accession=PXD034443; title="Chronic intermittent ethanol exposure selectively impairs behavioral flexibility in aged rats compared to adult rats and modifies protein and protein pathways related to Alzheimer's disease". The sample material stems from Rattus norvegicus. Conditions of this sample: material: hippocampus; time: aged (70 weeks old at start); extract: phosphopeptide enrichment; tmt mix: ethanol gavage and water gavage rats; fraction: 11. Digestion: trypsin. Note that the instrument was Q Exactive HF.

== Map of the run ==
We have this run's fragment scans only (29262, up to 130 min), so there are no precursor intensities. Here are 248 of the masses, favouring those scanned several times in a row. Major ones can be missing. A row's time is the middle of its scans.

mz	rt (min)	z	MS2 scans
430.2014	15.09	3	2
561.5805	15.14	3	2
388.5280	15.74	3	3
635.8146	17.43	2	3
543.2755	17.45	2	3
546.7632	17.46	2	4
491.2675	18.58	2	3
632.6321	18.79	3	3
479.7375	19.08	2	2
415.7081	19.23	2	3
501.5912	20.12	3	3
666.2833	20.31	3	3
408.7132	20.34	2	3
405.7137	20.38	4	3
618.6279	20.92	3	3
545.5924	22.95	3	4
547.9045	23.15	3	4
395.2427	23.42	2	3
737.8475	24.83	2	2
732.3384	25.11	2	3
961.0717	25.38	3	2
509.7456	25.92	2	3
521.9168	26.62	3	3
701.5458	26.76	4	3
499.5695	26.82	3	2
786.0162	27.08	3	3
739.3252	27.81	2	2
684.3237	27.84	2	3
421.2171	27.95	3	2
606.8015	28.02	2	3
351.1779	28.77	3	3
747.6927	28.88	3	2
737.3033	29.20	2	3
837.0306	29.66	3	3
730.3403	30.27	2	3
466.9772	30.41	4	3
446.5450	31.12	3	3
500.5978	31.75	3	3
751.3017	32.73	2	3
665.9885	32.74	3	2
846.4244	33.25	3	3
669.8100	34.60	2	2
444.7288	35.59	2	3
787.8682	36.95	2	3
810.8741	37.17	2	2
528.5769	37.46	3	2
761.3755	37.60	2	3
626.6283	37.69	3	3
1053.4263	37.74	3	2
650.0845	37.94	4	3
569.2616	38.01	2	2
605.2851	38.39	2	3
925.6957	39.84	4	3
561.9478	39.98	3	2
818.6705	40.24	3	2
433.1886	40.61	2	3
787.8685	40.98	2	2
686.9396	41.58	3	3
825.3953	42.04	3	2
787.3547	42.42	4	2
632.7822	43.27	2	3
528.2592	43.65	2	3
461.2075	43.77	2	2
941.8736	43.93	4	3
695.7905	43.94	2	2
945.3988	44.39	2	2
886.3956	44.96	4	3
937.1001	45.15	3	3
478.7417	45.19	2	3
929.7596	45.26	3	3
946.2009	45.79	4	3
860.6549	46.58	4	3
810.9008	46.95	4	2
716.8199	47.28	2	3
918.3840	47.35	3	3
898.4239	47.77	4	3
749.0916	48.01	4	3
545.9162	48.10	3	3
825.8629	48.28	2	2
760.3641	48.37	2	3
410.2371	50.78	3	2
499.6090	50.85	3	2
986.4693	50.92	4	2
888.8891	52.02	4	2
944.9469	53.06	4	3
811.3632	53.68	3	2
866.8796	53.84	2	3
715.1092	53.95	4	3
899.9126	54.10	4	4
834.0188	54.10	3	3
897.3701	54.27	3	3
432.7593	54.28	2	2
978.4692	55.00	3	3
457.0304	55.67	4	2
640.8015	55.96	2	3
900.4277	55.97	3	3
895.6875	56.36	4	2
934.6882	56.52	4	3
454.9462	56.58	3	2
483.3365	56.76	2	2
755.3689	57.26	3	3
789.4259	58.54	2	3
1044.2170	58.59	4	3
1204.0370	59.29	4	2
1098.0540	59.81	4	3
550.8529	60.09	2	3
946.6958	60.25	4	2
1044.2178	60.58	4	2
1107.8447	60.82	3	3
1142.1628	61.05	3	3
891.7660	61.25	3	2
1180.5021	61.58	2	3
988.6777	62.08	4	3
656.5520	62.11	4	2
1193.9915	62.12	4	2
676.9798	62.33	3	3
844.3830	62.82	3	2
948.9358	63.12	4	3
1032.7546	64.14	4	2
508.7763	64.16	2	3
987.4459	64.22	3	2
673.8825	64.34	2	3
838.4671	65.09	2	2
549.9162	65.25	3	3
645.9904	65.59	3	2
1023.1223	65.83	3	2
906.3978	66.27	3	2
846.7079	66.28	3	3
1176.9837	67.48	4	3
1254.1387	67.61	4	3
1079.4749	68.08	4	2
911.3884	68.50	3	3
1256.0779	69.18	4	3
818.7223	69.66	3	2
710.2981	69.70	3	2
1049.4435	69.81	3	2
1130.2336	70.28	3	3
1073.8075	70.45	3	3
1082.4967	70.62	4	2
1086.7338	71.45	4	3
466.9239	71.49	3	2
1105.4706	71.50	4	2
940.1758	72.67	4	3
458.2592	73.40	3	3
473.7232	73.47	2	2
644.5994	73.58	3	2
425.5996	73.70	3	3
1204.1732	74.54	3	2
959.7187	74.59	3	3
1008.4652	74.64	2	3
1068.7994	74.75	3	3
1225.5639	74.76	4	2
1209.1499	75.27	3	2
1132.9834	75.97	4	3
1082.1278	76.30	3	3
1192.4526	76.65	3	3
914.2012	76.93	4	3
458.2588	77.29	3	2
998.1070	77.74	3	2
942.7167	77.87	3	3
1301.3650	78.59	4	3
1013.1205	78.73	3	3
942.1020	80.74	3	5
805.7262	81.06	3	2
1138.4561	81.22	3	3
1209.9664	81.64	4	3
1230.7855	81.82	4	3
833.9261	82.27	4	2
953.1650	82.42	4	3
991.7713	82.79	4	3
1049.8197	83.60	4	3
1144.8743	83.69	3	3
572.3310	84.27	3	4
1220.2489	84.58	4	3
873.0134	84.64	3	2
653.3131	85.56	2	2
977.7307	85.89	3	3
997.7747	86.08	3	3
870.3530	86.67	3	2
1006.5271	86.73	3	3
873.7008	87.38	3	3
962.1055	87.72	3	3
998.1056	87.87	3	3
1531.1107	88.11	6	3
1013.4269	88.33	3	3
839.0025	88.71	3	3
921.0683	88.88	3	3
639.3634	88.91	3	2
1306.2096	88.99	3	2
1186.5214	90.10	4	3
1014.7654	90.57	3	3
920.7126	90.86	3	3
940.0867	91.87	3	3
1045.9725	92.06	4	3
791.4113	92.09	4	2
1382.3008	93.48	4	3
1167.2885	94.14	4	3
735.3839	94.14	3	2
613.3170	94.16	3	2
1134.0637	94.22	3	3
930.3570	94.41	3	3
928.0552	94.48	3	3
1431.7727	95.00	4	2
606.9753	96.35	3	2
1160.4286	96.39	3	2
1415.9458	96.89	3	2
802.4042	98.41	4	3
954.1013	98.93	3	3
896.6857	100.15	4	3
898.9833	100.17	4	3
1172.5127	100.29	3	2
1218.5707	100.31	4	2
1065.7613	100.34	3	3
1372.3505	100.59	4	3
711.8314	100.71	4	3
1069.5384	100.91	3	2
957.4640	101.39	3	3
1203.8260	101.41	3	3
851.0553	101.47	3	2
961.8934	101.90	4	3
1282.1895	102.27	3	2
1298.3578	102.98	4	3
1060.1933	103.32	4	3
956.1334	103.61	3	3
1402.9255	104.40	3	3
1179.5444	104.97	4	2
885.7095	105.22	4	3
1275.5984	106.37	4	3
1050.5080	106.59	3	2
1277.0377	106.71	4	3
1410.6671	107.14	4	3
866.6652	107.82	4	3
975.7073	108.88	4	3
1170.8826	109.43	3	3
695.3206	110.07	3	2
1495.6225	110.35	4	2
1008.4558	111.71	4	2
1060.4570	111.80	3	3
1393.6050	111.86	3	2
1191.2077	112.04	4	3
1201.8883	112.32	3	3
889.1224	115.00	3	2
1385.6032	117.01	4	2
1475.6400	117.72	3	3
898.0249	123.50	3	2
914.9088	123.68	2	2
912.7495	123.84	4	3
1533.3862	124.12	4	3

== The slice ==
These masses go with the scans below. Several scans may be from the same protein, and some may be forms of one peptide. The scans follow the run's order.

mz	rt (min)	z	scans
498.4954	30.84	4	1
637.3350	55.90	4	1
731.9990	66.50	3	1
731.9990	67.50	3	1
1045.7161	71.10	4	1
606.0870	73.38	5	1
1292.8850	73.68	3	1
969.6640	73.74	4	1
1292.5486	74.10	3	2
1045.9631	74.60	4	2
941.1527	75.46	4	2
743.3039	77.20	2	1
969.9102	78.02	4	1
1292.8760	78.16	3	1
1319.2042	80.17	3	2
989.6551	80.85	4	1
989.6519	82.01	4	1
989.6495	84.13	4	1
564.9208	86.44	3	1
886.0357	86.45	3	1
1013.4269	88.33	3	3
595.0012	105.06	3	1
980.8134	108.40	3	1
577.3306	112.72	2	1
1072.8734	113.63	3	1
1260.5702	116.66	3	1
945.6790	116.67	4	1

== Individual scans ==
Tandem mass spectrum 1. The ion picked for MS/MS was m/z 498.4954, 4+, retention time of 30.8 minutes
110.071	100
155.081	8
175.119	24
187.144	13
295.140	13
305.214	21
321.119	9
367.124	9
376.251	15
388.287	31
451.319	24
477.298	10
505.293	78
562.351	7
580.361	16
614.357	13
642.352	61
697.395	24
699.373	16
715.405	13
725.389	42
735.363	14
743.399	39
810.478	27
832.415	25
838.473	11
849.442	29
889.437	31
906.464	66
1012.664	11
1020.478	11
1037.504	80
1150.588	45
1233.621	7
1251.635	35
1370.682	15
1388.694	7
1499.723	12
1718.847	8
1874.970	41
Sequences that fit:
1) [TMTpro]-AEHTLMGPGGS[Phospho]THRR	likely
2) [TMTpro]-AEHTLMGPGGST[Phospho]HRR	long shot
The peaks do not settle the modification site.
Protein: ARF GTPase-activating protein GIT1 (Git1, Q9Z272)
Explained peaks under the best match: {"imm H": 110.071, "internal-GP": 155.081, "y1": 175.119, "whole tag": 305.214, "b1": 376.251, "a2": 477.298, "b2": 505.293, "a3": 614.357, "b3": 642.352, "a4": 715.405, "b4-H2O": 725.389, "b4": 743.399, "b5-H2O": 838.473, "y8-H3PO4": 849.442, "y9-H3PO4": 906.464, "y10-H3PO4": 1037.504, "y11-H3PO4": 1150.588, "y12-H3PO4": 1251.635, "y13-H3PO4": 1388.694}

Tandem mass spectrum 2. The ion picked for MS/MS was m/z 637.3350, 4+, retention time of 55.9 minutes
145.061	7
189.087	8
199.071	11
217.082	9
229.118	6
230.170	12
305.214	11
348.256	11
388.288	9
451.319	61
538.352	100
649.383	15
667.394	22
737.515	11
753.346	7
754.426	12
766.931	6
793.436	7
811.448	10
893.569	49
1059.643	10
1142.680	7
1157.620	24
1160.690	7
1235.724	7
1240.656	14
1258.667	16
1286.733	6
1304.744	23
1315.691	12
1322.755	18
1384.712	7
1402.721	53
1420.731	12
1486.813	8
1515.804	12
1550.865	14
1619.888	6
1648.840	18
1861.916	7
Sequences that fit:
1) [TMTpro]-K[TMTpro]SS[Phospho]PSTGSLDSGSESK[TMTpro]	likely
2) [TMTpro]-K[TMTpro]S[Phospho]SPSTGSLDSGSESK[TMTpro]	long shot
The peaks do not settle the modification site.
Protein: Arf-GAP with coiled-coil, ANK repeat and PH domain-containing protein 2 (Acap2, Q5FVC7)
Explained peaks under the best match: {"internal-GS": 145.061, "internal-ST": 189.087, "internal-SE-H2O": 199.071, "internal-SE": 217.082, "internal-LD": 229.118, "whole tag": 305.214, "y1": 451.319, "y2": 538.352, "y3-H2O": 649.383, "y3": 667.394, "b1": 737.515, "y4": 754.426, "y5-H2O": 793.436, "y5": 811.448, "b3-H3PO4": 893.569, "b5-H2O": 1157.620, "b7-H3PO4": 1235.724, "b6-H2O": 1258.667, "b7-H2O": 1315.691, "b8-H3PO4": 1322.755, "b8-H2O": 1402.721, "b8": 1420.731, "b9-H2O": 1515.804, "b10-H3PO4": 1550.865, "b10": 1648.840, "b13-H2O": 1861.916}

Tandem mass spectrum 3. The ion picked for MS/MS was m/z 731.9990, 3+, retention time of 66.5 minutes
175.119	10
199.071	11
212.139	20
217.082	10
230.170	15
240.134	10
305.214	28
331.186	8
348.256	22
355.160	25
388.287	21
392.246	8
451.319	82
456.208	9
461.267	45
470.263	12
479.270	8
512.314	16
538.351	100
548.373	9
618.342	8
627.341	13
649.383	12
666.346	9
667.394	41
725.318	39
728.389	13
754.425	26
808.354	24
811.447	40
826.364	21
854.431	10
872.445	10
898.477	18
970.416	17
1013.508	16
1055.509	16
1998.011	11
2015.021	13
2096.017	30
Sequences that fit:
1) [TMTpro]-SS[Phospho]PS[Phospho]TGSLDSGSESK[TMTpro]	likely
2) [TMTpro]-SS[Phospho]PSTGS[Phospho]LDSGSESK[TMTpro]	long shot
3) [TMTpro]-SS[Phospho]PST[Phospho]GSLDSGSESK[TMTpro]	long shot
The peaks do not settle the modification site.
Protein: Arf-GAP with coiled-coil, ANK repeat and PH domain-containing protein 2 (Acap2, Q5FVC7)
Explained peaks under the best match: {"internal-SE-H2O": 199.071, "internal-SE": 217.082, "whole tag": 305.214, "b1": 392.246, "y1": 451.319, "b2-H3PO4": 461.267, "y2": 538.351, "y3-H2O": 649.383, "y3": 667.394, "b4-H3PO4": 725.318, "y4": 754.425, "y5": 811.447, "b5-H3PO4": 826.364, "y6": 898.477, "b7-H3PO4": 970.416, "y7": 1013.508}

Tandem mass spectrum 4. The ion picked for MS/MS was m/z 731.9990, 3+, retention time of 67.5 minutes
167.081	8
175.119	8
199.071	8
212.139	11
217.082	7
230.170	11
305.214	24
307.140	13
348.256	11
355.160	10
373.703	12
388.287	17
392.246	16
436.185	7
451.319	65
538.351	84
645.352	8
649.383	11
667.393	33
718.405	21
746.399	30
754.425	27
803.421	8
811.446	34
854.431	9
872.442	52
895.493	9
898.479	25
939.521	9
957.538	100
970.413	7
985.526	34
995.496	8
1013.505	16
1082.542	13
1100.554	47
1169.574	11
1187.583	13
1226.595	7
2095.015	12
Sequences that fit:
1) [TMTpro]-SS[Phospho]PSTGS[Phospho]LDSGSESK[TMTpro]	likely
2) [TMTpro]-SSPS[Phospho]TGS[Phospho]LDSGSESK[TMTpro]	long shot
The peaks do not settle the modification site.
Protein: Arf-GAP with coiled-coil, ANK repeat and PH domain-containing protein 2 (Acap2, Q5FVC7)
Explained peaks under the best match: {"internal-SE-H2O": 199.071, "internal-SE": 217.082, "whole tag": 305.214, "b1": 392.246, "y1": 451.319, "y2": 538.351, "b4-H3PO4": 645.352, "y3-H2O": 649.383, "y3": 667.393, "b5-H3PO4": 746.399, "y4": 754.425, "b6-H3PO4": 803.421, "y5": 811.446, "y6": 898.479, "b7-H3PO4": 970.413, "y7-H2O": 995.496, "y7": 1013.505}

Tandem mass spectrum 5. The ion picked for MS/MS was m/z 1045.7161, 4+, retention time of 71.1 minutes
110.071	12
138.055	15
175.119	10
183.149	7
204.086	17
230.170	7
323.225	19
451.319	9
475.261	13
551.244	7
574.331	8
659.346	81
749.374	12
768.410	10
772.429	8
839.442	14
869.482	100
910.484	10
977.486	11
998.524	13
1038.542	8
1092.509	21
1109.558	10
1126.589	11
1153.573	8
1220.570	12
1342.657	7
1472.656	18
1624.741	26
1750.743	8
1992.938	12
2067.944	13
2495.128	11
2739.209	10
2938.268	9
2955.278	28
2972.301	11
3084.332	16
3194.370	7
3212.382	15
Sequences that fit:
1) [TMTpro]-NQSDLDDQHDYDSVASDEDTDQEPLPSAGATRNNR	toss-up
Protein: ARF GTPase-activating protein GIT1 (Git1, Q9Z272), if the peptide is right
Explained peaks: {"imm H": 110.071, "y1": 175.119, "b4": 749.374, "b6": 977.486, "b7": 1092.509, "b8": 1220.570, "b10": 1472.656, "b12": 1750.743, "y19-H2O": 2067.944}

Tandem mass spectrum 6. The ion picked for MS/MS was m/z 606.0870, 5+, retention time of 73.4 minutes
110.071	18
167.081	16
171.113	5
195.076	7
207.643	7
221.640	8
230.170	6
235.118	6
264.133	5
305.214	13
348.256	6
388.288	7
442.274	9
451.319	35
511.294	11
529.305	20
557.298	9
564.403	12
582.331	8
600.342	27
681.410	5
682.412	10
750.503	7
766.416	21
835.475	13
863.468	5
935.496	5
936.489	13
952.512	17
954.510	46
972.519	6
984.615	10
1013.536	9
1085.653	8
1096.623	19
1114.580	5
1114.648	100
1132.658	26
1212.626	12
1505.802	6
Sequences that fit:
1) [TMTpro]-HSAPS[Phospho]PPVS[Phospho]VGS[Phospho]EEHPHSVLK[TMTpro]	very likely
Protein: Purine-rich element-binding protein gamma (Purg, A6IVT5)
Explained peaks: {"imm H": 110.071, "b1 2+": 221.640, "whole tag": 305.214, "b1": 442.274, "y1": 451.319, "b2-H2O": 511.294, "b2": 529.305, "y2": 564.403, "b3-H2O": 582.331, "b3": 600.342, "y4": 750.503, "b5-H3PO4": 766.416, "b6-H3PO4": 863.468, "y6": 984.615, "y11-H3PO4": 1505.802}

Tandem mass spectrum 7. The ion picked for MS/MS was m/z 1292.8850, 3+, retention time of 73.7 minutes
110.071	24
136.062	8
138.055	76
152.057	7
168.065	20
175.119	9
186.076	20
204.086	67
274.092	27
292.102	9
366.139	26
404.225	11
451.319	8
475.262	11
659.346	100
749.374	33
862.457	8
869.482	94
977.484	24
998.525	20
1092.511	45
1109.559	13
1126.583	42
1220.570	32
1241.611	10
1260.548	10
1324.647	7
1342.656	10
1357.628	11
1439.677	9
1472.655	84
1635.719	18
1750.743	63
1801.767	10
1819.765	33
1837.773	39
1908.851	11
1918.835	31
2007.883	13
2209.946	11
Sequences that fit:
1) [TMTpro]-NQSDLDDQHDYDSVASDEDT[Phospho]DQEPLPSAGATR with an M+1 precursor	likely
2) [TMTpro]-NQSDLDDQHDYDSVAS[Phospho]DEDTDQEPLPSAGATR with an M+1 precursor	long shot
The peaks do not settle the modification site.
Protein: ARF GTPase-activating protein GIT1 (Git1, Q9Z272)
Explained peaks under the best match: {"imm H": 110.071, "y1": 175.119, "y4": 404.225, "y5": 475.262, "y7": 659.346, "b4": 749.374, "b5": 862.457, "y9": 869.482, "b6": 977.484, "y10": 998.525, "b7": 1092.511, "y11-NH3": 1109.559, "y11": 1126.583, "b8": 1220.570, "y12": 1241.611, "y13-H3PO4": 1324.647, "b9": 1357.628, "y14-H3PO4": 1439.677, "b10": 1472.655, "b11": 1635.719, "b12": 1750.743, "b13-H2O": 1819.765, "b13": 1837.773, "b14-H2O": 1918.835, "b15": 2007.883, "b17": 2209.946}

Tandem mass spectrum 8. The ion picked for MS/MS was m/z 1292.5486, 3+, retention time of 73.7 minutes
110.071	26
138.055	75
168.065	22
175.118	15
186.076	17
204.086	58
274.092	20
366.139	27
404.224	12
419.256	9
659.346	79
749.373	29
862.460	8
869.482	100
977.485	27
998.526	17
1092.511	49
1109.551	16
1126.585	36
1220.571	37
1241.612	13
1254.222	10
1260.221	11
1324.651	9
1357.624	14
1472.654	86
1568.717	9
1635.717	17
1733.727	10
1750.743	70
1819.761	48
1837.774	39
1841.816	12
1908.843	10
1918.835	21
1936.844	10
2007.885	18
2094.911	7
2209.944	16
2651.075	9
Sequences that fit:
1) [TMTpro]-NQSDLDDQHDYDSVASDEDT[Phospho]DQEPLPSAGATR	near certain
Protein: ARF GTPase-activating protein GIT1 (Git1, Q9Z272)
Explained peaks: {"imm H": 110.071, "y1": 175.118, "y4": 404.224, "b1": 419.256, "y7": 659.346, "b4": 749.373, "b5": 862.460, "y9": 869.482, "b6": 977.485, "y10": 998.526, "b7": 1092.511, "y11-NH3": 1109.551, "y11": 1126.585, "b8": 1220.571, "y12": 1241.612, "y13-H3PO4": 1324.651, "b9": 1357.624, "b10": 1472.654, "y15-H3PO4": 1568.717, "b11": 1635.717, "b12-NH3": 1733.727, "b12": 1750.743, "b13-H2O": 1819.761, "b13": 1837.774, "y18-H3PO4": 1841.816, "a14": 1908.843, "b14-H2O": 1918.835, "b14": 1936.844, "b15": 2007.885, "b16": 2094.911, "b17": 2209.944}

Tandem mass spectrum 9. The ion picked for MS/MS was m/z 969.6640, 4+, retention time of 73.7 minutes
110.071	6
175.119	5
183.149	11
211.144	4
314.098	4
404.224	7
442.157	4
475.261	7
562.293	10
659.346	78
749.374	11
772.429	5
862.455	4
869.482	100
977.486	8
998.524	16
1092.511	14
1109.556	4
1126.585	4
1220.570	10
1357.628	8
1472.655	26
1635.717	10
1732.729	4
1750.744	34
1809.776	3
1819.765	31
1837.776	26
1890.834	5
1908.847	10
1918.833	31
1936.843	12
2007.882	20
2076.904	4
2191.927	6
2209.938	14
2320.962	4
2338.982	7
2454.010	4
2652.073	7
The same neutral mass as scan 8, in a different charge state and at about the same time. A modification may sit on another residue here, which would move the fragments between the two sites. Shared peaks include scan 8's b14, b15, y1, y4, y7, y9, y10 and y11.
Sequences that fit:
1) [TMTpro]-NQSDLDDQHDYDSVAS[Phospho]DEDTDQEPLPSAGATR	toss-up
2) [TMTpro]-NQSDLDDQHDYDSVASDEDT[Phospho]DQEPLPSAGATR	toss-up
The peaks do not settle the modification site.
Protein: ARF GTPase-activating protein GIT1 (Git1, Q9Z272)
Explained peaks under the best match: {"imm H": 110.071, "y1": 175.119, "internal-PL-CO": 183.149, "internal-PL": 211.144, "y4": 404.224, "y5": 475.261, "y6": 562.293, "y7": 659.346, "b4": 749.374, "y8": 772.429, "b5": 862.455, "y9": 869.482, "b6": 977.486, "y10": 998.524, "b7": 1092.511, "y11-NH3": 1109.556, "y11": 1126.585, "b8": 1220.570, "b9": 1357.628, "b10": 1472.655, "b11": 1635.717, "b12-H2O": 1732.729, "b12": 1750.744, "a13": 1809.776, "b13-H2O": 1819.765, "b13": 1837.776, "a14": 1908.847, "b14-H2O": 1918.833, "b14": 1936.843, "b15": 2007.882, "b16-H3PO4": 2076.904, "b17-H3PO4": 2191.927, "b18-H3PO4": 2320.962, "b21-H3PO4": 2652.073}

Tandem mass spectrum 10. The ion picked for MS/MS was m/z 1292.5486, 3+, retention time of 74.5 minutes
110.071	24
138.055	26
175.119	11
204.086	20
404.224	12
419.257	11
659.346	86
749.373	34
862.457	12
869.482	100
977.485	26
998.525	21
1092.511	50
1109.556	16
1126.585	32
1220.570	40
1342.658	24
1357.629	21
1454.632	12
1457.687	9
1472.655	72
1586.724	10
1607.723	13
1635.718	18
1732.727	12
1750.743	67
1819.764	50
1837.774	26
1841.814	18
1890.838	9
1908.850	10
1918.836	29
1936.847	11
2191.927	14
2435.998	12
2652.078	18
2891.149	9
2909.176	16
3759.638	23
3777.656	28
The same precursor as scan 8. A modification may sit on another residue here, which would move the fragments between the two sites. Recurring here: scan 8's b13, b14, y1, y4, y7, y9, y10 and y11.
Sequences that fit:
1) [TMTpro]-NQSDLDDQHDYDSVAS[Phospho]DEDTDQEPLPSAGATR	near certain
Protein: ARF GTPase-activating protein GIT1 (Git1, Q9Z272)
Explained peaks: {"imm H": 110.071, "y1": 175.119, "y4": 404.224, "b1": 419.257, "y7": 659.346, "b4": 749.373, "b5": 862.457, "y9": 869.482, "b6": 977.485, "y10": 998.525, "b7": 1092.511, "y11-NH3": 1109.556, "y11": 1126.585, "b8": 1220.570, "y13": 1342.658, "b9": 1357.629, "b10-H2O": 1454.632, "y14": 1457.687, "b10": 1472.655, "y15": 1586.724, "a11": 1607.723, "b11": 1635.718, "b12-H2O": 1732.727, "b12": 1750.743, "b13-H2O": 1819.764, "b13": 1837.774, "y18-H3PO4": 1841.814, "a14": 1908.850, "b14-H2O": 1918.836, "b14": 1936.847, "b17-H3PO4": 2191.927, "b19-H3PO4": 2435.998, "b21-H3PO4": 2652.078, "b23-H3PO4": 2909.176}

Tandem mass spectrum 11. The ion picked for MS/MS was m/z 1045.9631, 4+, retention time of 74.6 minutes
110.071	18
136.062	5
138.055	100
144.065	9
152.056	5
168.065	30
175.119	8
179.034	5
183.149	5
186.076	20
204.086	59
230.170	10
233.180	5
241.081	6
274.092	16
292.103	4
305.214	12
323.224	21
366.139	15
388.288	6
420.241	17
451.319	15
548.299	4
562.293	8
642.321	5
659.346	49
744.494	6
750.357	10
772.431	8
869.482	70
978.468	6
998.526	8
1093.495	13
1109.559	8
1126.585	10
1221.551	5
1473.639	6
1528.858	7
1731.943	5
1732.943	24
Sequences that fit:
1) [TMTpro]-N[Deamidated]QSDLDDQHDYDSVASDEDTDQEPLPSAGATRNNR	toss-up
Protein: ARF GTPase-activating protein GIT1 (Git1, Q9Z272), if the peptide is right
Explained peaks: {"imm H": 110.071, "y1": 175.119, "whole tag": 305.214, "b1": 420.241, "b2": 548.299, "b4": 750.357, "b6": 978.468, "b7": 1093.495, "b8": 1221.551, "b10": 1473.639}

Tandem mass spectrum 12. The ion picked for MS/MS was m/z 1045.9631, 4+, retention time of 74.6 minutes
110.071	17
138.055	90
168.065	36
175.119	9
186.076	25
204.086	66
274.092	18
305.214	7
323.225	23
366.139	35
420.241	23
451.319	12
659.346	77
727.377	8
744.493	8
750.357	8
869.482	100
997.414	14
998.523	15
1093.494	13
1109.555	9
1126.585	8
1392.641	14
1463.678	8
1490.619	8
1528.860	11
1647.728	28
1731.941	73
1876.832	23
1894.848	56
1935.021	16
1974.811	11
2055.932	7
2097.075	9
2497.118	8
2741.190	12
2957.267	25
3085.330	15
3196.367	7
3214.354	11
Sequences that fit:
1) [TMTpro]-N[Deamidated]QSDLDDQHDYDSVASDEDTDQEPLPSAGATRNNR	toss-up
Protein: ARF GTPase-activating protein GIT1 (Git1, Q9Z272), if the peptide is right
Explained peaks: {"imm H": 110.071, "y1": 175.119, "whole tag": 305.214, "b1": 420.241, "b4": 750.357, "b7": 1093.494}

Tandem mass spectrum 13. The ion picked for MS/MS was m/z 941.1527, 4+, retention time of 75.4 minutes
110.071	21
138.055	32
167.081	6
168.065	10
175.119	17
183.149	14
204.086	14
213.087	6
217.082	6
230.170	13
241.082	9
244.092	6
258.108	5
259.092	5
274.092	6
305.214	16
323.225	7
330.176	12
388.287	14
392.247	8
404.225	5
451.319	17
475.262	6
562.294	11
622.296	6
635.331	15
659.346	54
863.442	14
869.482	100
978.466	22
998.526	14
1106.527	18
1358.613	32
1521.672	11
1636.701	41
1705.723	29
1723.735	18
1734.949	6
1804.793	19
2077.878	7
Relative to scan 8, this peptide measures about 114.04 Da lighter. Recurring here: that scan's y1, y4, y7, y9 and y10. Shifted by that mass: that scan's b4 to 635.331 (b3 here), b6 to 863.442 (b5 here), b7 to 978.466 (b6 here), b8 to 1106.527 (b7 here), b10 to 1358.613 (b9 here).
Sequences that fit:
1) [TMTpro]-QSDLDDQHDYDSVAS[Phospho]DEDTDQEPLPSAGATR	toss-up
2) [TMTpro]-QSDLDDQHDYDSVASDEDT[Phospho]DQEPLPSAGATR	long shot
3) [TMTpro]-QSDLDDQHDYDS[Phospho]VASDEDTDQEPLPSAGATR	long shot
The peaks do not settle the modification site.
Protein: ARF GTPase-activating protein GIT1 (Git1, Q9Z272)
Explained peaks under the best match: {"imm H": 110.071, "y1": 175.119, "internal-DT": 217.082, "internal-DQ": 244.092, "internal-QE": 258.108, "whole tag": 305.214, "y7 2+": 330.176, "y4": 404.225, "y5": 475.262, "y6": 562.294, "b8 2+": 622.296, "b3": 635.331, "y7": 659.346, "b5": 863.442, "y9": 869.482, "b6": 978.466, "y10": 998.526, "b7": 1106.527, "b9": 1358.613, "b10": 1521.672, "b11": 1636.701, "b12-H2O": 1705.723, "b12": 1723.735, "b13-H2O": 1804.793, "b16-H3PO4": 2077.878}

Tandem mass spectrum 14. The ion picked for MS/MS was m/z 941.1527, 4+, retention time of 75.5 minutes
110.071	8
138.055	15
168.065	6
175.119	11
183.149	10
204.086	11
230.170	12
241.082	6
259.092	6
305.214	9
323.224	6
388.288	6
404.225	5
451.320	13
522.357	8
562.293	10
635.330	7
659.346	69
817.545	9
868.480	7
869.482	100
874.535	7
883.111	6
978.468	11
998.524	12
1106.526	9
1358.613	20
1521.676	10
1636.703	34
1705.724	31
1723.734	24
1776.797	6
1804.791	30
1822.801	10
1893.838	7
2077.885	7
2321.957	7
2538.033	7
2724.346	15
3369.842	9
Compared with scan 8, the neutral mass is about 114.04 Da lighter. Shared peaks include that scan's y1, y4, y7, y9 and y10. Shifted by that mass: scan 8's b4 to 635.330 (b3 here), b7 to 978.468 (b6 here), b8 to 1106.526 (b7 here), b10 to 1358.613 (b9 here), b11 to 1521.676 (b10 here).
Sequences that fit:
1) [TMTpro]-QSDLDDQHDYDSVAS[Phospho]DEDTDQEPLPSAGATR	very likely
Protein: ARF GTPase-activating protein GIT1 (Git1, Q9Z272)
Explained peaks: {"imm H": 110.071, "y1": 175.119, "whole tag": 305.214, "y4": 404.225, "y6": 562.293, "b3": 635.330, "y7": 659.346, "y9": 869.482, "b6": 978.468, "y10": 998.524, "b7": 1106.526, "b9": 1358.613, "b10": 1521.676, "b11": 1636.703, "b12-H2O": 1705.724, "b12": 1723.734, "b13-H2O": 1804.791, "b13": 1822.801, "b14": 1893.838, "b16-H3PO4": 2077.885, "b18-H3PO4": 2321.957, "b20-H3PO4": 2538.033}

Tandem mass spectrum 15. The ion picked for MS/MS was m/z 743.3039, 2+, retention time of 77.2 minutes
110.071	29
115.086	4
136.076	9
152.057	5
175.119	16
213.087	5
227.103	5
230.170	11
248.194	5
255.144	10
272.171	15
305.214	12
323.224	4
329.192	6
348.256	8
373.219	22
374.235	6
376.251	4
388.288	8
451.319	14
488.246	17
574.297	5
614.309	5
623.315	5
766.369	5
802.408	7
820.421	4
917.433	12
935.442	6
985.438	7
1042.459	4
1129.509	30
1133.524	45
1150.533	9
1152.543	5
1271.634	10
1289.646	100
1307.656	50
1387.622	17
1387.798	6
Sequences that fit:
1) [TMTpro]-S[Phospho]MS[Phospho]IDDTPR	likely
2) [TMTpro]-S[Phospho]MSIDDT[Phospho]PR	long shot
The peaks do not settle the modification site.
Protein: Dedicator of cytokinesis 7 (Dock7, A0A8I6ACL2)
Explained peaks under the best match: {"y1": 175.119, "y2-NH3": 255.144, "y2": 272.171, "whole tag": 305.214, "y3": 373.219, "y4": 488.246}

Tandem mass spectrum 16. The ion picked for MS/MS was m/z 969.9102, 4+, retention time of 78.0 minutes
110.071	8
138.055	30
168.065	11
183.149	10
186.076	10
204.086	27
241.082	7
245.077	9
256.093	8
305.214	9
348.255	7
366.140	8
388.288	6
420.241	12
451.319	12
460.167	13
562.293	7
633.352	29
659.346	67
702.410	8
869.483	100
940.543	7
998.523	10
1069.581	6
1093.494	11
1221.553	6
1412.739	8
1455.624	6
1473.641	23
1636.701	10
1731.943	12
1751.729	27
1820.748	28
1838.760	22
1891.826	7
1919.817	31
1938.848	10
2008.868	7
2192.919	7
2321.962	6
Compared with scan 8, the neutral mass is about 0.99 Da heavier. Shared peaks include that scan's y7, y9 and y10. Shifted by that mass: that scan's b1 to 420.241.
Sequences that fit:
1) [TMTpro]-N[Deamidated]QS[Phospho]DLDDQHDYDSVASDEDTDQEPLPSAGATR	very likely
Protein: ARF GTPase-activating protein GIT1 (Git1, Q9Z272)
Explained peaks: {"imm H": 110.071, "internal-DE": 245.077, "whole tag": 305.214, "b1": 420.241, "internal-DTDQ": 460.167, "y6": 562.293, "y7": 659.346, "y9": 869.483, "y10": 998.523, "b10-H3PO4": 1455.624, "b13-H3PO4": 1820.748, "b14-H3PO4": 1919.817, "b17-H3PO4": 2192.919, "b18-H3PO4": 2321.962}

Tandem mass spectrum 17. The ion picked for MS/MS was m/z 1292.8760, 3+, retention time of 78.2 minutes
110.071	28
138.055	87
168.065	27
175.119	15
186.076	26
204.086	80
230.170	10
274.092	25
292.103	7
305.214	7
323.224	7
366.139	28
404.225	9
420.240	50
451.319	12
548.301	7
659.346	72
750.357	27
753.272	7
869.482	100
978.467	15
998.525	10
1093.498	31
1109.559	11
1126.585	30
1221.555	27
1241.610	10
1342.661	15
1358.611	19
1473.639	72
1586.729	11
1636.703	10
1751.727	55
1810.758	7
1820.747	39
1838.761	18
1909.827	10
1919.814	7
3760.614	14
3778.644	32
Same neutral mass as scan 16, at another charge and at about the same time. The peaks in common include that scan's b1, y7, y9 and y10.
Sequences that fit:
1) [TMTpro]-N[Deamidated]QS[Phospho]DLDDQHDYDSVASDEDTDQEPLPSAGATR	very likely
Protein: ARF GTPase-activating protein GIT1 (Git1, Q9Z272)
Explained peaks: {"imm H": 110.071, "y1": 175.119, "whole tag": 305.214, "y4": 404.225, "b1": 420.240, "b2": 548.301, "y7": 659.346, "y9": 869.482, "y10": 998.525, "y11-NH3": 1109.559, "y11": 1126.585, "y12": 1241.610, "y13": 1342.661, "y15": 1586.729, "b13-H3PO4": 1820.747, "b14-H3PO4": 1919.814}

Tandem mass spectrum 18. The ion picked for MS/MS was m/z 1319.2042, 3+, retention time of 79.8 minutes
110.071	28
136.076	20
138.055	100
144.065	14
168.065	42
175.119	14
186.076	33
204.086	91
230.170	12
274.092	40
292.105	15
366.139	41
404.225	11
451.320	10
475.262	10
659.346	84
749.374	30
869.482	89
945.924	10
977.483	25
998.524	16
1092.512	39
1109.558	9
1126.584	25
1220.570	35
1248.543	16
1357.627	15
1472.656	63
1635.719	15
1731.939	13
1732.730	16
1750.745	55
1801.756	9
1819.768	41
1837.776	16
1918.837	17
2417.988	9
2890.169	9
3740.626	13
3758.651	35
Compared with scan 8, the neutral mass is about 79.97 Da heavier. The peaks in common include scan 8's b12, b13, y1, y4, y7, y9, y10 and y11.
Sequences that fit:
1) [TMTpro]-NQSDLDDQHDYDSVAS[Phospho]DEDT[Phospho]DQEPLPSAGATR	very likely
2) [TMTpro]-NQSDLDDQHDYDS[Phospho]VAS[Phospho]DEDTDQEPLPSAGATR	long shot
The peaks do not settle the modification site.
Protein: ARF GTPase-activating protein GIT1 (Git1, Q9Z272)
Explained peaks under the best match: {"imm H": 110.071, "imm Y": 136.076, "y1": 175.119, "y4": 404.225, "y5": 475.262, "y7": 659.346, "b4": 749.374, "y9": 869.482, "b6": 977.483, "y10": 998.524, "b7": 1092.512, "y11-NH3": 1109.558, "y11": 1126.584, "b8": 1220.570, "b9": 1357.627, "b10": 1472.656, "b11": 1635.719, "b12-H2O": 1732.730, "b12": 1750.745, "b13-H2O": 1819.768, "b13": 1837.776, "b14-H2O": 1918.837}

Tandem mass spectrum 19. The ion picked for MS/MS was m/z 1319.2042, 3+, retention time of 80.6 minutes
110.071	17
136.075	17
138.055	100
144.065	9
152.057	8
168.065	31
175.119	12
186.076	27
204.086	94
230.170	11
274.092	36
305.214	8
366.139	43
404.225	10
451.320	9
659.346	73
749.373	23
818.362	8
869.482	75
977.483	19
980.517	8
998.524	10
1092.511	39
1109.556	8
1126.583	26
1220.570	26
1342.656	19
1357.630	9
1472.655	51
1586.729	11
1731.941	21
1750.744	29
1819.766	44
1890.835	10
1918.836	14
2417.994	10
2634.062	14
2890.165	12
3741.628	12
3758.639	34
The same precursor as scan 18. A modification may sit on another residue here, which would move the fragments between the two sites. Shared peaks include that scan's b10, b12, y1, y4, y7, y9, y10 and y11.
Sequences that fit:
1) [TMTpro]-NQSDLDDQHDYDS[Phospho]VAS[Phospho]DEDTDQEPLPSAGATR	near certain
Protein: ARF GTPase-activating protein GIT1 (Git1, Q9Z272)
Explained peaks: {"imm H": 110.071, "imm Y": 136.075, "y1": 175.119, "whole tag": 305.214, "y4": 404.225, "y7": 659.346, "b4": 749.373, "b11 2+": 818.362, "y9": 869.482, "b6": 977.483, "y10-H2O": 980.517, "y10": 998.524, "b7": 1092.511, "y11-NH3": 1109.556, "y11": 1126.583, "b8": 1220.570, "y13": 1342.656, "b9": 1357.630, "b10": 1472.655, "y15": 1586.729, "b12": 1750.744, "b13-H3PO4": 1819.766, "b14-H3PO4": 1918.836}

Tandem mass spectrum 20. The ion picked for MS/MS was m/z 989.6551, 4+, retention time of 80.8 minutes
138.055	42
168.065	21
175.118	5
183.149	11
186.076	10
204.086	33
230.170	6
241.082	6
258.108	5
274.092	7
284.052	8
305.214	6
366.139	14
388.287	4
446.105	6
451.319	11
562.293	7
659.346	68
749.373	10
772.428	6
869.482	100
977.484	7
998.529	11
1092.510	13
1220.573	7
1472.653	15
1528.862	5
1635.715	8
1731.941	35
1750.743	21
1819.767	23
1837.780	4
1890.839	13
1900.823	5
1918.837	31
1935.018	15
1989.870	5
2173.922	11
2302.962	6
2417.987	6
Sequences that fit:
1) [TMTpro]-NQSDLDDQHDYDSVAS[Phospho]DEDT[Phospho]DQEPLPSAGATR	toss-up
2) [TMTpro]-NQSDLDDQHDYDS[Phospho]VAS[Phospho]DEDTDQEPLPSAGATR	long shot
3) [TMTpro]-NQSDLDDQHDYDS[Phospho]VASDEDT[Phospho]DQEPLPSAGATR	long shot
The peaks do not settle the modification site.
Protein: ARF GTPase-activating protein GIT1 (Git1, Q9Z272)
Explained peaks under the best match: {"y1": 175.118, "internal-QE": 258.108, "whole tag": 305.214, "y6": 562.293, "y7": 659.346, "b4": 749.373, "y8": 772.428, "y9": 869.482, "b6": 977.484, "y10": 998.529, "b7": 1092.510, "b8": 1220.573, "b10": 1472.653, "b11": 1635.715, "b12": 1750.743, "b13-H2O": 1819.767, "b13": 1837.780, "b14-H2O": 1918.837, "b15-H2O": 1989.870}

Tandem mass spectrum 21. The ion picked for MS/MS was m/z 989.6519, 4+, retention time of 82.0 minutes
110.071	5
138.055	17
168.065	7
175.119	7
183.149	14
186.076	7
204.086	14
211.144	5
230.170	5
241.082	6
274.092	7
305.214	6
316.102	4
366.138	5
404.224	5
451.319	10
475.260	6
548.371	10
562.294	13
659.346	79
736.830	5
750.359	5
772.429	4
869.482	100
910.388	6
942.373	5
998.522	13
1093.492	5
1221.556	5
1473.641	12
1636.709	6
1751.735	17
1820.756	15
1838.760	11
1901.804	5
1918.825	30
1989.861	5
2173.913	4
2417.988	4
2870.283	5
Sequences that fit:
1) [TMTpro]-NQSDLDDQHDYDS[Phospho]VAS[Phospho]DEDTDQEPLPSAGATR	long shot
2) [TMTpro]-NQS[Phospho]DLDDQHDYDSVAS[Phospho]DEDTDQEPLPSAGATR	long shot
3) [TMTpro]-NQSDLDDQHDYDS[Phospho]VASDEDT[Phospho]DQEPLPSAGATR	long shot
4) [TMTpro]-NQS[Phospho]DLDDQHDYDSVASDEDT[Phospho]DQEPLPSAGATR	long shot
The peaks do not settle the modification site.
Protein: ARF GTPase-activating protein GIT1 (Git1, Q9Z272)
Explained peaks under the best match: {"imm H": 110.071, "y1": 175.119, "internal-PL-CO": 183.149, "internal-PL": 211.144, "whole tag": 305.214, "y4": 404.224, "y5": 475.260, "y6": 562.294, "y7": 659.346, "b10 2+": 736.830, "y8": 772.429, "y9": 869.482, "b13-H3PO4 2+": 910.388, "y10": 998.522, "b14-H3PO4": 1918.825, "b15-H3PO4": 1989.861}

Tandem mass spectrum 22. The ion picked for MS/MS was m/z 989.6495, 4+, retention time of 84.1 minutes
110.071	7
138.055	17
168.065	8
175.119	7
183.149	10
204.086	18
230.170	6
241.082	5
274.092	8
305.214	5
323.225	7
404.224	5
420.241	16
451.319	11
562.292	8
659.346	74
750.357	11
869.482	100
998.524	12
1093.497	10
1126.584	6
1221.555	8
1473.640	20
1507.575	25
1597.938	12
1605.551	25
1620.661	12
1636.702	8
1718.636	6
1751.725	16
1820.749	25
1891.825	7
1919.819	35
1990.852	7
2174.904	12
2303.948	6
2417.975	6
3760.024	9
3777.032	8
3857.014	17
Sequences that fit:
1) [TMTpro]-NQS[Phospho]DLDDQHDYDS[Phospho]VASDEDTDQEPLPSAGATR	long shot
2) [TMTpro]-NQS[Phospho]DLDDQHDYDSVAS[Phospho]DEDTDQEPLPSAGATR	long shot
3) [TMTpro]-NQS[Phospho]DLDDQHDYDSVASDEDT[Phospho]DQEPLPSAGATR	long shot
4) [TMTpro]-NQSDLDDQHDYDSVAS[Phospho]DEDT[Phospho]DQEPLPSAGATR	long shot
The peaks do not settle the modification site.
Protein: ARF GTPase-activating protein GIT1 (Git1, Q9Z272), if the peptide is right
Explained peaks under the best match: {"imm H": 110.071, "y1": 175.119, "whole tag": 305.214, "y4": 404.224, "y6": 562.292, "y7": 659.346, "y9": 869.482, "y10": 998.524, "y11": 1126.584}

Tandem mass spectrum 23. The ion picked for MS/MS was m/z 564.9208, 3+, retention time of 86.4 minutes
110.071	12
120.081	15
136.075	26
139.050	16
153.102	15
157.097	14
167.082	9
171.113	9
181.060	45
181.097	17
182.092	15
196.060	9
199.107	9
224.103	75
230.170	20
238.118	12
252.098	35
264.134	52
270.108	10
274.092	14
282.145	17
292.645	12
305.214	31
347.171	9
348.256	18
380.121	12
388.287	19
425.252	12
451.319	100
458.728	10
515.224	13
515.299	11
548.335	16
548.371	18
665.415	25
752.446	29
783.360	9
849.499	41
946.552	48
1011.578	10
Sequences that fit:
1) [Acetyl]-SS[Phospho]APTT[Phospho]PPSVDK[TMTpro]	toss-up
2) [Acetyl]-S[Phospho]SAPTT[Phospho]PPSVDK[TMTpro]	toss-up
3) [Acetyl]-SSAPT[Phospho]T[Phospho]PPSVDK[TMTpro]	long shot
The peaks do not settle the modification site.
Protein: Serine/threonine-protein phosphatase 2A 56 kDa regulatory subunit (Ppp2r5e, A0ABK0LBC2)
Explained peaks under the best match: {"internal-PPS-H2O": 264.134, "b3-H3PO4": 270.108, "internal-PPS": 282.145, "whole tag": 305.214, "internal-PTT[Phospho]": 380.121, "y5 2+": 425.252, "y1": 451.319, "y7-H3PO4 2+": 515.299, "y2-H2O": 548.335, "y3": 665.415, "y4": 752.446, "y5": 849.499, "y6": 946.552}

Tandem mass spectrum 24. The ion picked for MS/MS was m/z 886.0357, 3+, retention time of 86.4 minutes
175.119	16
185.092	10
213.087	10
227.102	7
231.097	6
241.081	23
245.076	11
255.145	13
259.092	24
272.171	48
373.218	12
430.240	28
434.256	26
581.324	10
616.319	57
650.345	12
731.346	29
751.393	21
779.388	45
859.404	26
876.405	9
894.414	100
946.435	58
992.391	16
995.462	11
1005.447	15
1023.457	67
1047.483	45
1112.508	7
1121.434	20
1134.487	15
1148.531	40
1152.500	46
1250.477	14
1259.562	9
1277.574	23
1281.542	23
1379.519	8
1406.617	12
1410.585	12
Sequences that fit:
1) [TMTpro]-EFS[Phospho]EDEEEETTSQDWGTPR	near certain
Protein: Reticulon-2 (Rtn2, Q6WN19)
Explained peaks: {"y1": 175.119, "internal-ET-H2O": 213.087, "internal-ET": 231.097, "internal-EE-H2O": 241.081, "internal-ED": 245.076, "y2-NH3": 255.145, "internal-EE": 259.092, "y2": 272.171, "y3": 373.218, "y4": 430.240, "b1": 434.256, "b2": 581.324, "y5": 616.319, "b3-H3PO4": 650.345, "y6": 731.346, "b4-H3PO4": 779.388, "y7": 859.404, "b5-H3PO4": 894.414, "y8": 946.435, "b5": 992.391, "b6-H3PO4": 1023.457, "y9": 1047.483, "b6": 1121.434, "y10": 1148.531, "b7-H3PO4": 1152.500, "b7": 1250.477, "y11-H2O": 1259.562, "y11": 1277.574, "b8-H3PO4": 1281.542, "b8": 1379.519, "y12": 1406.617, "b9-H3PO4": 1410.585}

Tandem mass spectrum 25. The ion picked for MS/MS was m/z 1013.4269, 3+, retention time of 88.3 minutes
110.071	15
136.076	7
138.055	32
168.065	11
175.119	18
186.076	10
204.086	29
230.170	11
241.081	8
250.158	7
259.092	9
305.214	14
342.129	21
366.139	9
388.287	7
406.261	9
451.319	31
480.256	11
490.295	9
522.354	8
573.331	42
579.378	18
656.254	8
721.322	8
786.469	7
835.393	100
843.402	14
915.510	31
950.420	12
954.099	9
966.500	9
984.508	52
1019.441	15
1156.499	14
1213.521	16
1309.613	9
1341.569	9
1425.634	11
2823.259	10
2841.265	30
Sequences that fit:
1) [TMTpro]-GQT[Phospho]PLTEGSEDLDGHS[Phospho]DPEESFAR	very likely
Protein: Fam134c protein (Retreg3, B2GV94)
Explained peaks: {"imm H": 110.071, "y1": 175.119, "whole tag": 305.214, "internal-DPE": 342.129, "y4": 480.256, "b2": 490.295, "b3-H3PO4": 573.331, "y11 2+": 656.254, "y7": 835.393, "y8": 950.420, "y9-H3PO4": 1019.441, "y10-H3PO4": 1156.499, "y11-H3PO4": 1213.521}

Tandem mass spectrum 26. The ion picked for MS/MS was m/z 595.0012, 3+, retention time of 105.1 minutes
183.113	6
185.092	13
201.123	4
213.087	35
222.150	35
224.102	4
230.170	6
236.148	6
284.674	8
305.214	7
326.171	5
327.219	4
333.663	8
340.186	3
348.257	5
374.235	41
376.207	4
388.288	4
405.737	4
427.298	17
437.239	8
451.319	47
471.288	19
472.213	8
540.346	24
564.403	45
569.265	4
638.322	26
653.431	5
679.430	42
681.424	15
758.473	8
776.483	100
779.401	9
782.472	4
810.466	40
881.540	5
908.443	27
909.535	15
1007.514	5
Sequences that fit:
1) [TMTpro]-S[Phospho]PPLEVPDLK[TMTpro]	near certain
Protein: Neuronal acetylcholine receptor subunit alpha-4 (Chrna4, P09483)
Explained peaks: {"internal-PD-CO": 185.092, "internal-PD": 213.087, "whole tag": 305.214, "internal-EVP": 326.171, "internal-PLE": 340.186, "internal-PPLE": 437.239, "y1": 451.319, "b2-H3PO4": 471.288, "b1": 472.213, "y2": 564.403, "b2": 569.265, "a3": 638.322, "y3": 679.430, "b4-H3PO4": 681.424, "y4-H2O": 758.473, "y4": 776.483, "b4": 779.401, "b5-H3PO4": 810.466, "b5": 908.443, "b6-H3PO4": 909.535, "b6": 1007.514}

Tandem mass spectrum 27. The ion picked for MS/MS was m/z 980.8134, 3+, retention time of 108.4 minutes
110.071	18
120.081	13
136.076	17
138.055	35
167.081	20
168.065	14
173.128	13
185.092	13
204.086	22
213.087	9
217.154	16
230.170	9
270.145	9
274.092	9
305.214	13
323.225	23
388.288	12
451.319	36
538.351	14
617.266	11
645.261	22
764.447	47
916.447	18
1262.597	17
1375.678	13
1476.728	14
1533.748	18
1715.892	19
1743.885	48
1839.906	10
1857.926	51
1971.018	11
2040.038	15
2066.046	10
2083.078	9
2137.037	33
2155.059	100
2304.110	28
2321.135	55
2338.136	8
Sequences that fit:
1) [TMTpro]-DTQYHPTDITGPLNLS[Phospho]DPSVSTVV	likely
2) [TMTpro]-DTQYHPTDITGPLNLSDPS[Phospho]VSTVV	long shot
3) [TMTpro]-DTQYHPTDITGPLNLSDPSVS[Phospho]TVV	long shot
The peaks do not settle the modification site.
Protein: Isoform D of Glutamate receptor ionotropic, NMDA 1 (Grin1, P35439-4)
Explained peaks under the best match: {"imm H": 110.071, "imm Y": 136.076, "y2": 217.154, "whole tag": 305.214, "b8": 1262.597, "b9": 1375.678, "b10": 1476.728, "b11": 1533.748, "a13": 1715.892, "b13": 1743.885, "b14-H2O": 1839.906, "b14": 1857.926, "b15": 1971.018, "b16-H3PO4": 2040.038, "b17-H3PO4": 2155.059}

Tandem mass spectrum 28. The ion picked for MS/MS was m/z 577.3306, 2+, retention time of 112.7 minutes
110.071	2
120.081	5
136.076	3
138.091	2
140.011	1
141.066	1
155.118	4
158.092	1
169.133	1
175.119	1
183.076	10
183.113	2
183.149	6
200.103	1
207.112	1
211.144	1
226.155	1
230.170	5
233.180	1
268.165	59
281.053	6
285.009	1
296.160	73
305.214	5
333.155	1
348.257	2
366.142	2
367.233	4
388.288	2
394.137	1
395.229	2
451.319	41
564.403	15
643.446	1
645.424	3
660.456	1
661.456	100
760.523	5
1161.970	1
Sequences that fit:
1) [Acetyl]-AS[Phospho]IVPLK[TMTpro]	near certain
Protein: ATP synthase F(0) complex subunit f, mitochondrial (Atp5mf, D3ZAF6)
Explained peaks: {"b2-H3PO4": 183.076, "internal-PL-CO": 183.149, "internal-PL": 211.144, "b2": 281.053, "b3-H3PO4": 296.160, "whole tag": 305.214, "a3": 366.142, "b3": 394.137, "b4-H3PO4": 395.229, "y1": 451.319, "y2": 564.403, "y3-H2O": 643.446, "y3": 661.456, "y4": 760.523}

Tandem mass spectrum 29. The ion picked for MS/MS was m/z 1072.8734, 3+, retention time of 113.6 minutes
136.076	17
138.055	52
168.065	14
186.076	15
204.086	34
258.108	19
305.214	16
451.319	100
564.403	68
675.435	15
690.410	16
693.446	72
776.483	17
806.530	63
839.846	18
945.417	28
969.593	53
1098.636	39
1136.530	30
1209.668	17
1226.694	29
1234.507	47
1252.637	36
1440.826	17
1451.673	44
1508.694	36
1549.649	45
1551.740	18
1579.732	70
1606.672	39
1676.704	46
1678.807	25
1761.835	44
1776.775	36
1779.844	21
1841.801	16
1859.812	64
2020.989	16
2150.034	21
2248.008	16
Sequences that fit:
1) [TMTpro]-ARS[Phospho]MDSSDLSDGAVTLQEYLELK[TMTpro]	likely
2) [TMTpro]-ARSMDS[Phospho]SDLSDGAVTLQEYLELK[TMTpro]	long shot
3) [TMTpro]-ARSMDSS[Phospho]DLSDGAVTLQEYLELK[TMTpro]	long shot
The peaks do not settle the modification site.
Protein: ARF GTPase-activating protein GIT1 (Git1, Q9Z272)
Explained peaks under the best match: {"imm Y": 136.076, "internal-QE": 258.108, "whole tag": 305.214, "y1": 451.319, "y2": 564.403, "y3-H2O": 675.435, "y3": 693.446, "y4": 806.530, "b5": 945.417, "y5": 969.593, "y6": 1098.636, "b8-H3PO4": 1136.530, "y7-NH3": 1209.668, "y7": 1226.694, "b8": 1234.507, "y9": 1440.826, "b11-H3PO4": 1451.673, "b12-H3PO4": 1508.694, "b11": 1549.649, "b13-H3PO4": 1579.732, "b12": 1606.672, "b14-H3PO4": 1678.807, "b14": 1776.775, "b15-H3PO4": 1779.844, "b15-H2O": 1859.812, "b17-H3PO4": 2020.989, "b18-H3PO4": 2150.034, "b18": 2248.008}

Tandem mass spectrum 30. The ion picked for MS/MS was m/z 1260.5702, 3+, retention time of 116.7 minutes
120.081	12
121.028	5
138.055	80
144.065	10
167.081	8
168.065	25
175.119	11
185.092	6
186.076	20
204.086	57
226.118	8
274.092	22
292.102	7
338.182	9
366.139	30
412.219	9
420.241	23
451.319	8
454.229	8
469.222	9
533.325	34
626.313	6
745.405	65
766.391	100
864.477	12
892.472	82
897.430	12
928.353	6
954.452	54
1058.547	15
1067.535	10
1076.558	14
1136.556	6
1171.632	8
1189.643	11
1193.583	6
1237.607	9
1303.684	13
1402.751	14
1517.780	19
Sequences that fit:
1) [TMTpro]-DLPDFPSINVDPAGLDDEDDTS[Phospho]IGMPSLMYR	very likely
2) [TMTpro]-DLPDFPSINVDPAGLDDEDDT[Phospho]SIGMPSLMYR	long shot
The peaks do not settle the modification site.
Protein: Fam134c protein (Retreg3, B2GV94)
Explained peaks under the best match: {"imm F": 120.081, "internal-PS-H2O": 167.081, "y1": 175.119, "internal-PS": 185.092, "internal-PAG": 226.118, "y2": 338.182, "internal-PSIN": 412.219, "b1": 420.241, "internal-PAGLD": 454.229, "y3": 469.222, "b2": 533.325, "internal-PSINVD": 626.313, "b4": 745.405, "y6": 766.391, "a5": 864.477, "b5": 892.472, "y7": 897.430, "y8": 954.452, "b7-H2O": 1058.547, "y9": 1067.535, "b7": 1076.558, "y10-H3PO4": 1136.556, "b8-H2O": 1171.632, "b8": 1189.643, "y11-H3PO4": 1237.607, "b9": 1303.684, "b10": 1402.751, "b11": 1517.780}

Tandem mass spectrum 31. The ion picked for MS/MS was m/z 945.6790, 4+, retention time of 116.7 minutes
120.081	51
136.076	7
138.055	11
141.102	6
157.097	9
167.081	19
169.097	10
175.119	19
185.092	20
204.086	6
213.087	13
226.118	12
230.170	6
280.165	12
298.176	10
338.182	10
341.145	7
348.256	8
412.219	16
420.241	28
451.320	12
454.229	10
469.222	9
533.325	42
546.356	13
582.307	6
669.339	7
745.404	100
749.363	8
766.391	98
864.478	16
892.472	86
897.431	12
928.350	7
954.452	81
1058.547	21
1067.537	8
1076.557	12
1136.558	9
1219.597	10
The same neutral mass as scan 30, at another charge and at about the same time. Shared peaks include that scan's b7, y1, y2, y3, y6, y7, y8 and y9.
Sequences that fit:
1) [TMTpro]-DLPDFPSINVDPAGLDDEDDTS[Phospho]IGMPSLMYR	very likely
2) [TMTpro]-DLPDFPS[Phospho]INVDPAGLDDEDDTSIGMPSLMYR	long shot
3) [TMTpro]-DLPDFPSINVDPAGLDDEDDT[Phospho]SIGMPSLMYR	long shot
The peaks do not settle the modification site.
Protein: Fam134c protein (Retreg3, B2GV94)
Explained peaks under the best match: {"imm F": 120.081, "imm Y": 136.076, "internal-PA-CO": 141.102, "internal-PS-CO": 157.097, "internal-PS-H2O": 167.081, "internal-PA": 169.097, "y1": 175.119, "internal-PS": 185.092, "internal-PD": 213.087, "internal-PAG": 226.118, "internal-PSI-H2O": 280.165, "internal-PSI": 298.176, "y2": 338.182, "internal-DPAG": 341.145, "internal-PSIN": 412.219, "b1": 420.241, "internal-PAGLD": 454.229, "y3": 469.222, "b2": 533.325, "y4": 582.307, "y5": 669.339, "b4": 745.404, "y6-NH3": 749.363, "y6": 766.391, "a5": 864.478, "b5": 892.472, "y7": 897.431, "y8": 954.452, "b7-H2O": 1058.547, "y9": 1067.537, "b7": 1076.557, "y10-H3PO4": 1136.558}

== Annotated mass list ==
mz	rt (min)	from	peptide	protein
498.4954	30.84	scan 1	[TMTpro]-AEHTLMGPGGS[Phospho]THRR (site uncertain)	Git1
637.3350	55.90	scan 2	[TMTpro]-K[TMTpro]SS[Phospho]PSTGSLDSGSESK[TMTpro] (site uncertain)	Acap2
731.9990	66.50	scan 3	[TMTpro]-SS[Phospho]PS[Phospho]TGSLDSGSESK[TMTpro] (site uncertain)	Acap2
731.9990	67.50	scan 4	[TMTpro]-SS[Phospho]PSTGS[Phospho]LDSGSESK[TMTpro] (site uncertain)	Acap2
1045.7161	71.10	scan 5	[TMTpro]-NQSDLDDQHDYDSVASDEDTDQEPLPSAGATRNNR (uncertain)	Git1, if the peptide is right
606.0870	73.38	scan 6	[TMTpro]-HSAPS[Phospho]PPVS[Phospho]VGS[Phospho]EEHPHSVLK[TMTpro]	Purg
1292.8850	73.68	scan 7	[TMTpro]-NQSDLDDQHDYDSVASDEDT[Phospho]DQEPLPSAGATR with an M+1 precursor (site uncertain)	Git1
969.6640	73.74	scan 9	[TMTpro]-NQSDLDDQHDYDSVAS[Phospho]DEDTDQEPLPSAGATR (site uncertain)	Git1
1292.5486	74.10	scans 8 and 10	[TMTpro]-NQSDLDDQHDYDSVAS[Phospho]DEDTDQEPLPSAGATR	Git1
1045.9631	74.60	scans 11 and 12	[TMTpro]-N[Deamidated]QSDLDDQHDYDSVASDEDTDQEPLPSAGATRNNR (uncertain)	Git1, if the peptide is right
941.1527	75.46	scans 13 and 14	[TMTpro]-QSDLDDQHDYDSVAS[Phospho]DEDTDQEPLPSAGATR	Git1
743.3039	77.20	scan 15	[TMTpro]-S[Phospho]MS[Phospho]IDDTPR (site uncertain)	Dock7
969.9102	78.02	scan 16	[TMTpro]-N[Deamidated]QS[Phospho]DLDDQHDYDSVASDEDTDQEPLPSAGATR	Git1
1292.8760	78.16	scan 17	[TMTpro]-N[Deamidated]QS[Phospho]DLDDQHDYDSVASDEDTDQEPLPSAGATR	Git1
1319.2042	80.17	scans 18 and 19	[TMTpro]-NQSDLDDQHDYDS[Phospho]VAS[Phospho]DEDTDQEPLPSAGATR	Git1
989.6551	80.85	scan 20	[TMTpro]-NQSDLDDQHDYDSVAS[Phospho]DEDT[Phospho]DQEPLPSAGATR (site uncertain)	Git1
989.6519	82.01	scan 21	[TMTpro]-NQSDLDDQHDYDS[Phospho]VAS[Phospho]DEDTDQEPLPSAGATR (site uncertain)	Git1
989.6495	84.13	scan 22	[TMTpro]-NQS[Phospho]DLDDQHDYDS[Phospho]VASDEDTDQEPLPSAGATR (only a guess)	Git1, if the peptide is right
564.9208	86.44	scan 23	[Acetyl]-SS[Phospho]APTT[Phospho]PPSVDK[TMTpro] (site uncertain)	Ppp2r5e
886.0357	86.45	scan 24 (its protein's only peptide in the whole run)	[TMTpro]-EFS[Phospho]EDEEEETTSQDWGTPR	Rtn2 (rests on one peptide)
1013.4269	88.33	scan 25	[TMTpro]-GQT[Phospho]PLTEGSEDLDGHS[Phospho]DPEESFAR	Retreg3
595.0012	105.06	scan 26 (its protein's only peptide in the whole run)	[TMTpro]-S[Phospho]PPLEVPDLK[TMTpro]	Chrna4 (rests on one peptide)
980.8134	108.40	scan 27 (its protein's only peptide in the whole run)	[TMTpro]-DTQYHPTDITGPLNLS[Phospho]DPSVSTVV (site uncertain)	Grin1 (rests on one peptide)
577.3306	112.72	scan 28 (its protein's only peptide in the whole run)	[Acetyl]-AS[Phospho]IVPLK[TMTpro]	Atp5mf (rests on one peptide)
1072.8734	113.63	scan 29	[TMTpro]-ARS[Phospho]MDSSDLSDGAVTLQEYLELK[TMTpro] (site uncertain)	Git1
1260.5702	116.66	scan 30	[TMTpro]-DLPDFPSINVDPAGLDDEDDTS[Phospho]IGMPSLMYR (site uncertain)	Retreg3
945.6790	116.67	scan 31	[TMTpro]-DLPDFPSINVDPAGLDDEDDTS[Phospho]IGMPSLMYR (site uncertain)	Retreg3

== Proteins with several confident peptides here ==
- Scans 1, 7, 8, 9, 10, 13, 14, 16, 17, 18, 19, 20, 21 and 29: 4 peptides of ARF GTPase-activating protein GIT1 (Git1, Q9Z272). These scans cover residues 382-413, 417-439 and 497-511 of its 770 residues. Scans 5, 11, 12 and 22 may belong here too.
- Scans 2, 3 and 4: 2 peptides of Arf-GAP with coiled-coil, ANK repeat and PH domain-containing protein 2 (Acap2, Q5FVC7). These scans cover residues 377-392 of its 770 residues.
- Scans 25, 30 and 31: 2 peptides of Fam134c protein (Retreg3, B2GV94). These scans cover residues 305-359 of its 466 residues.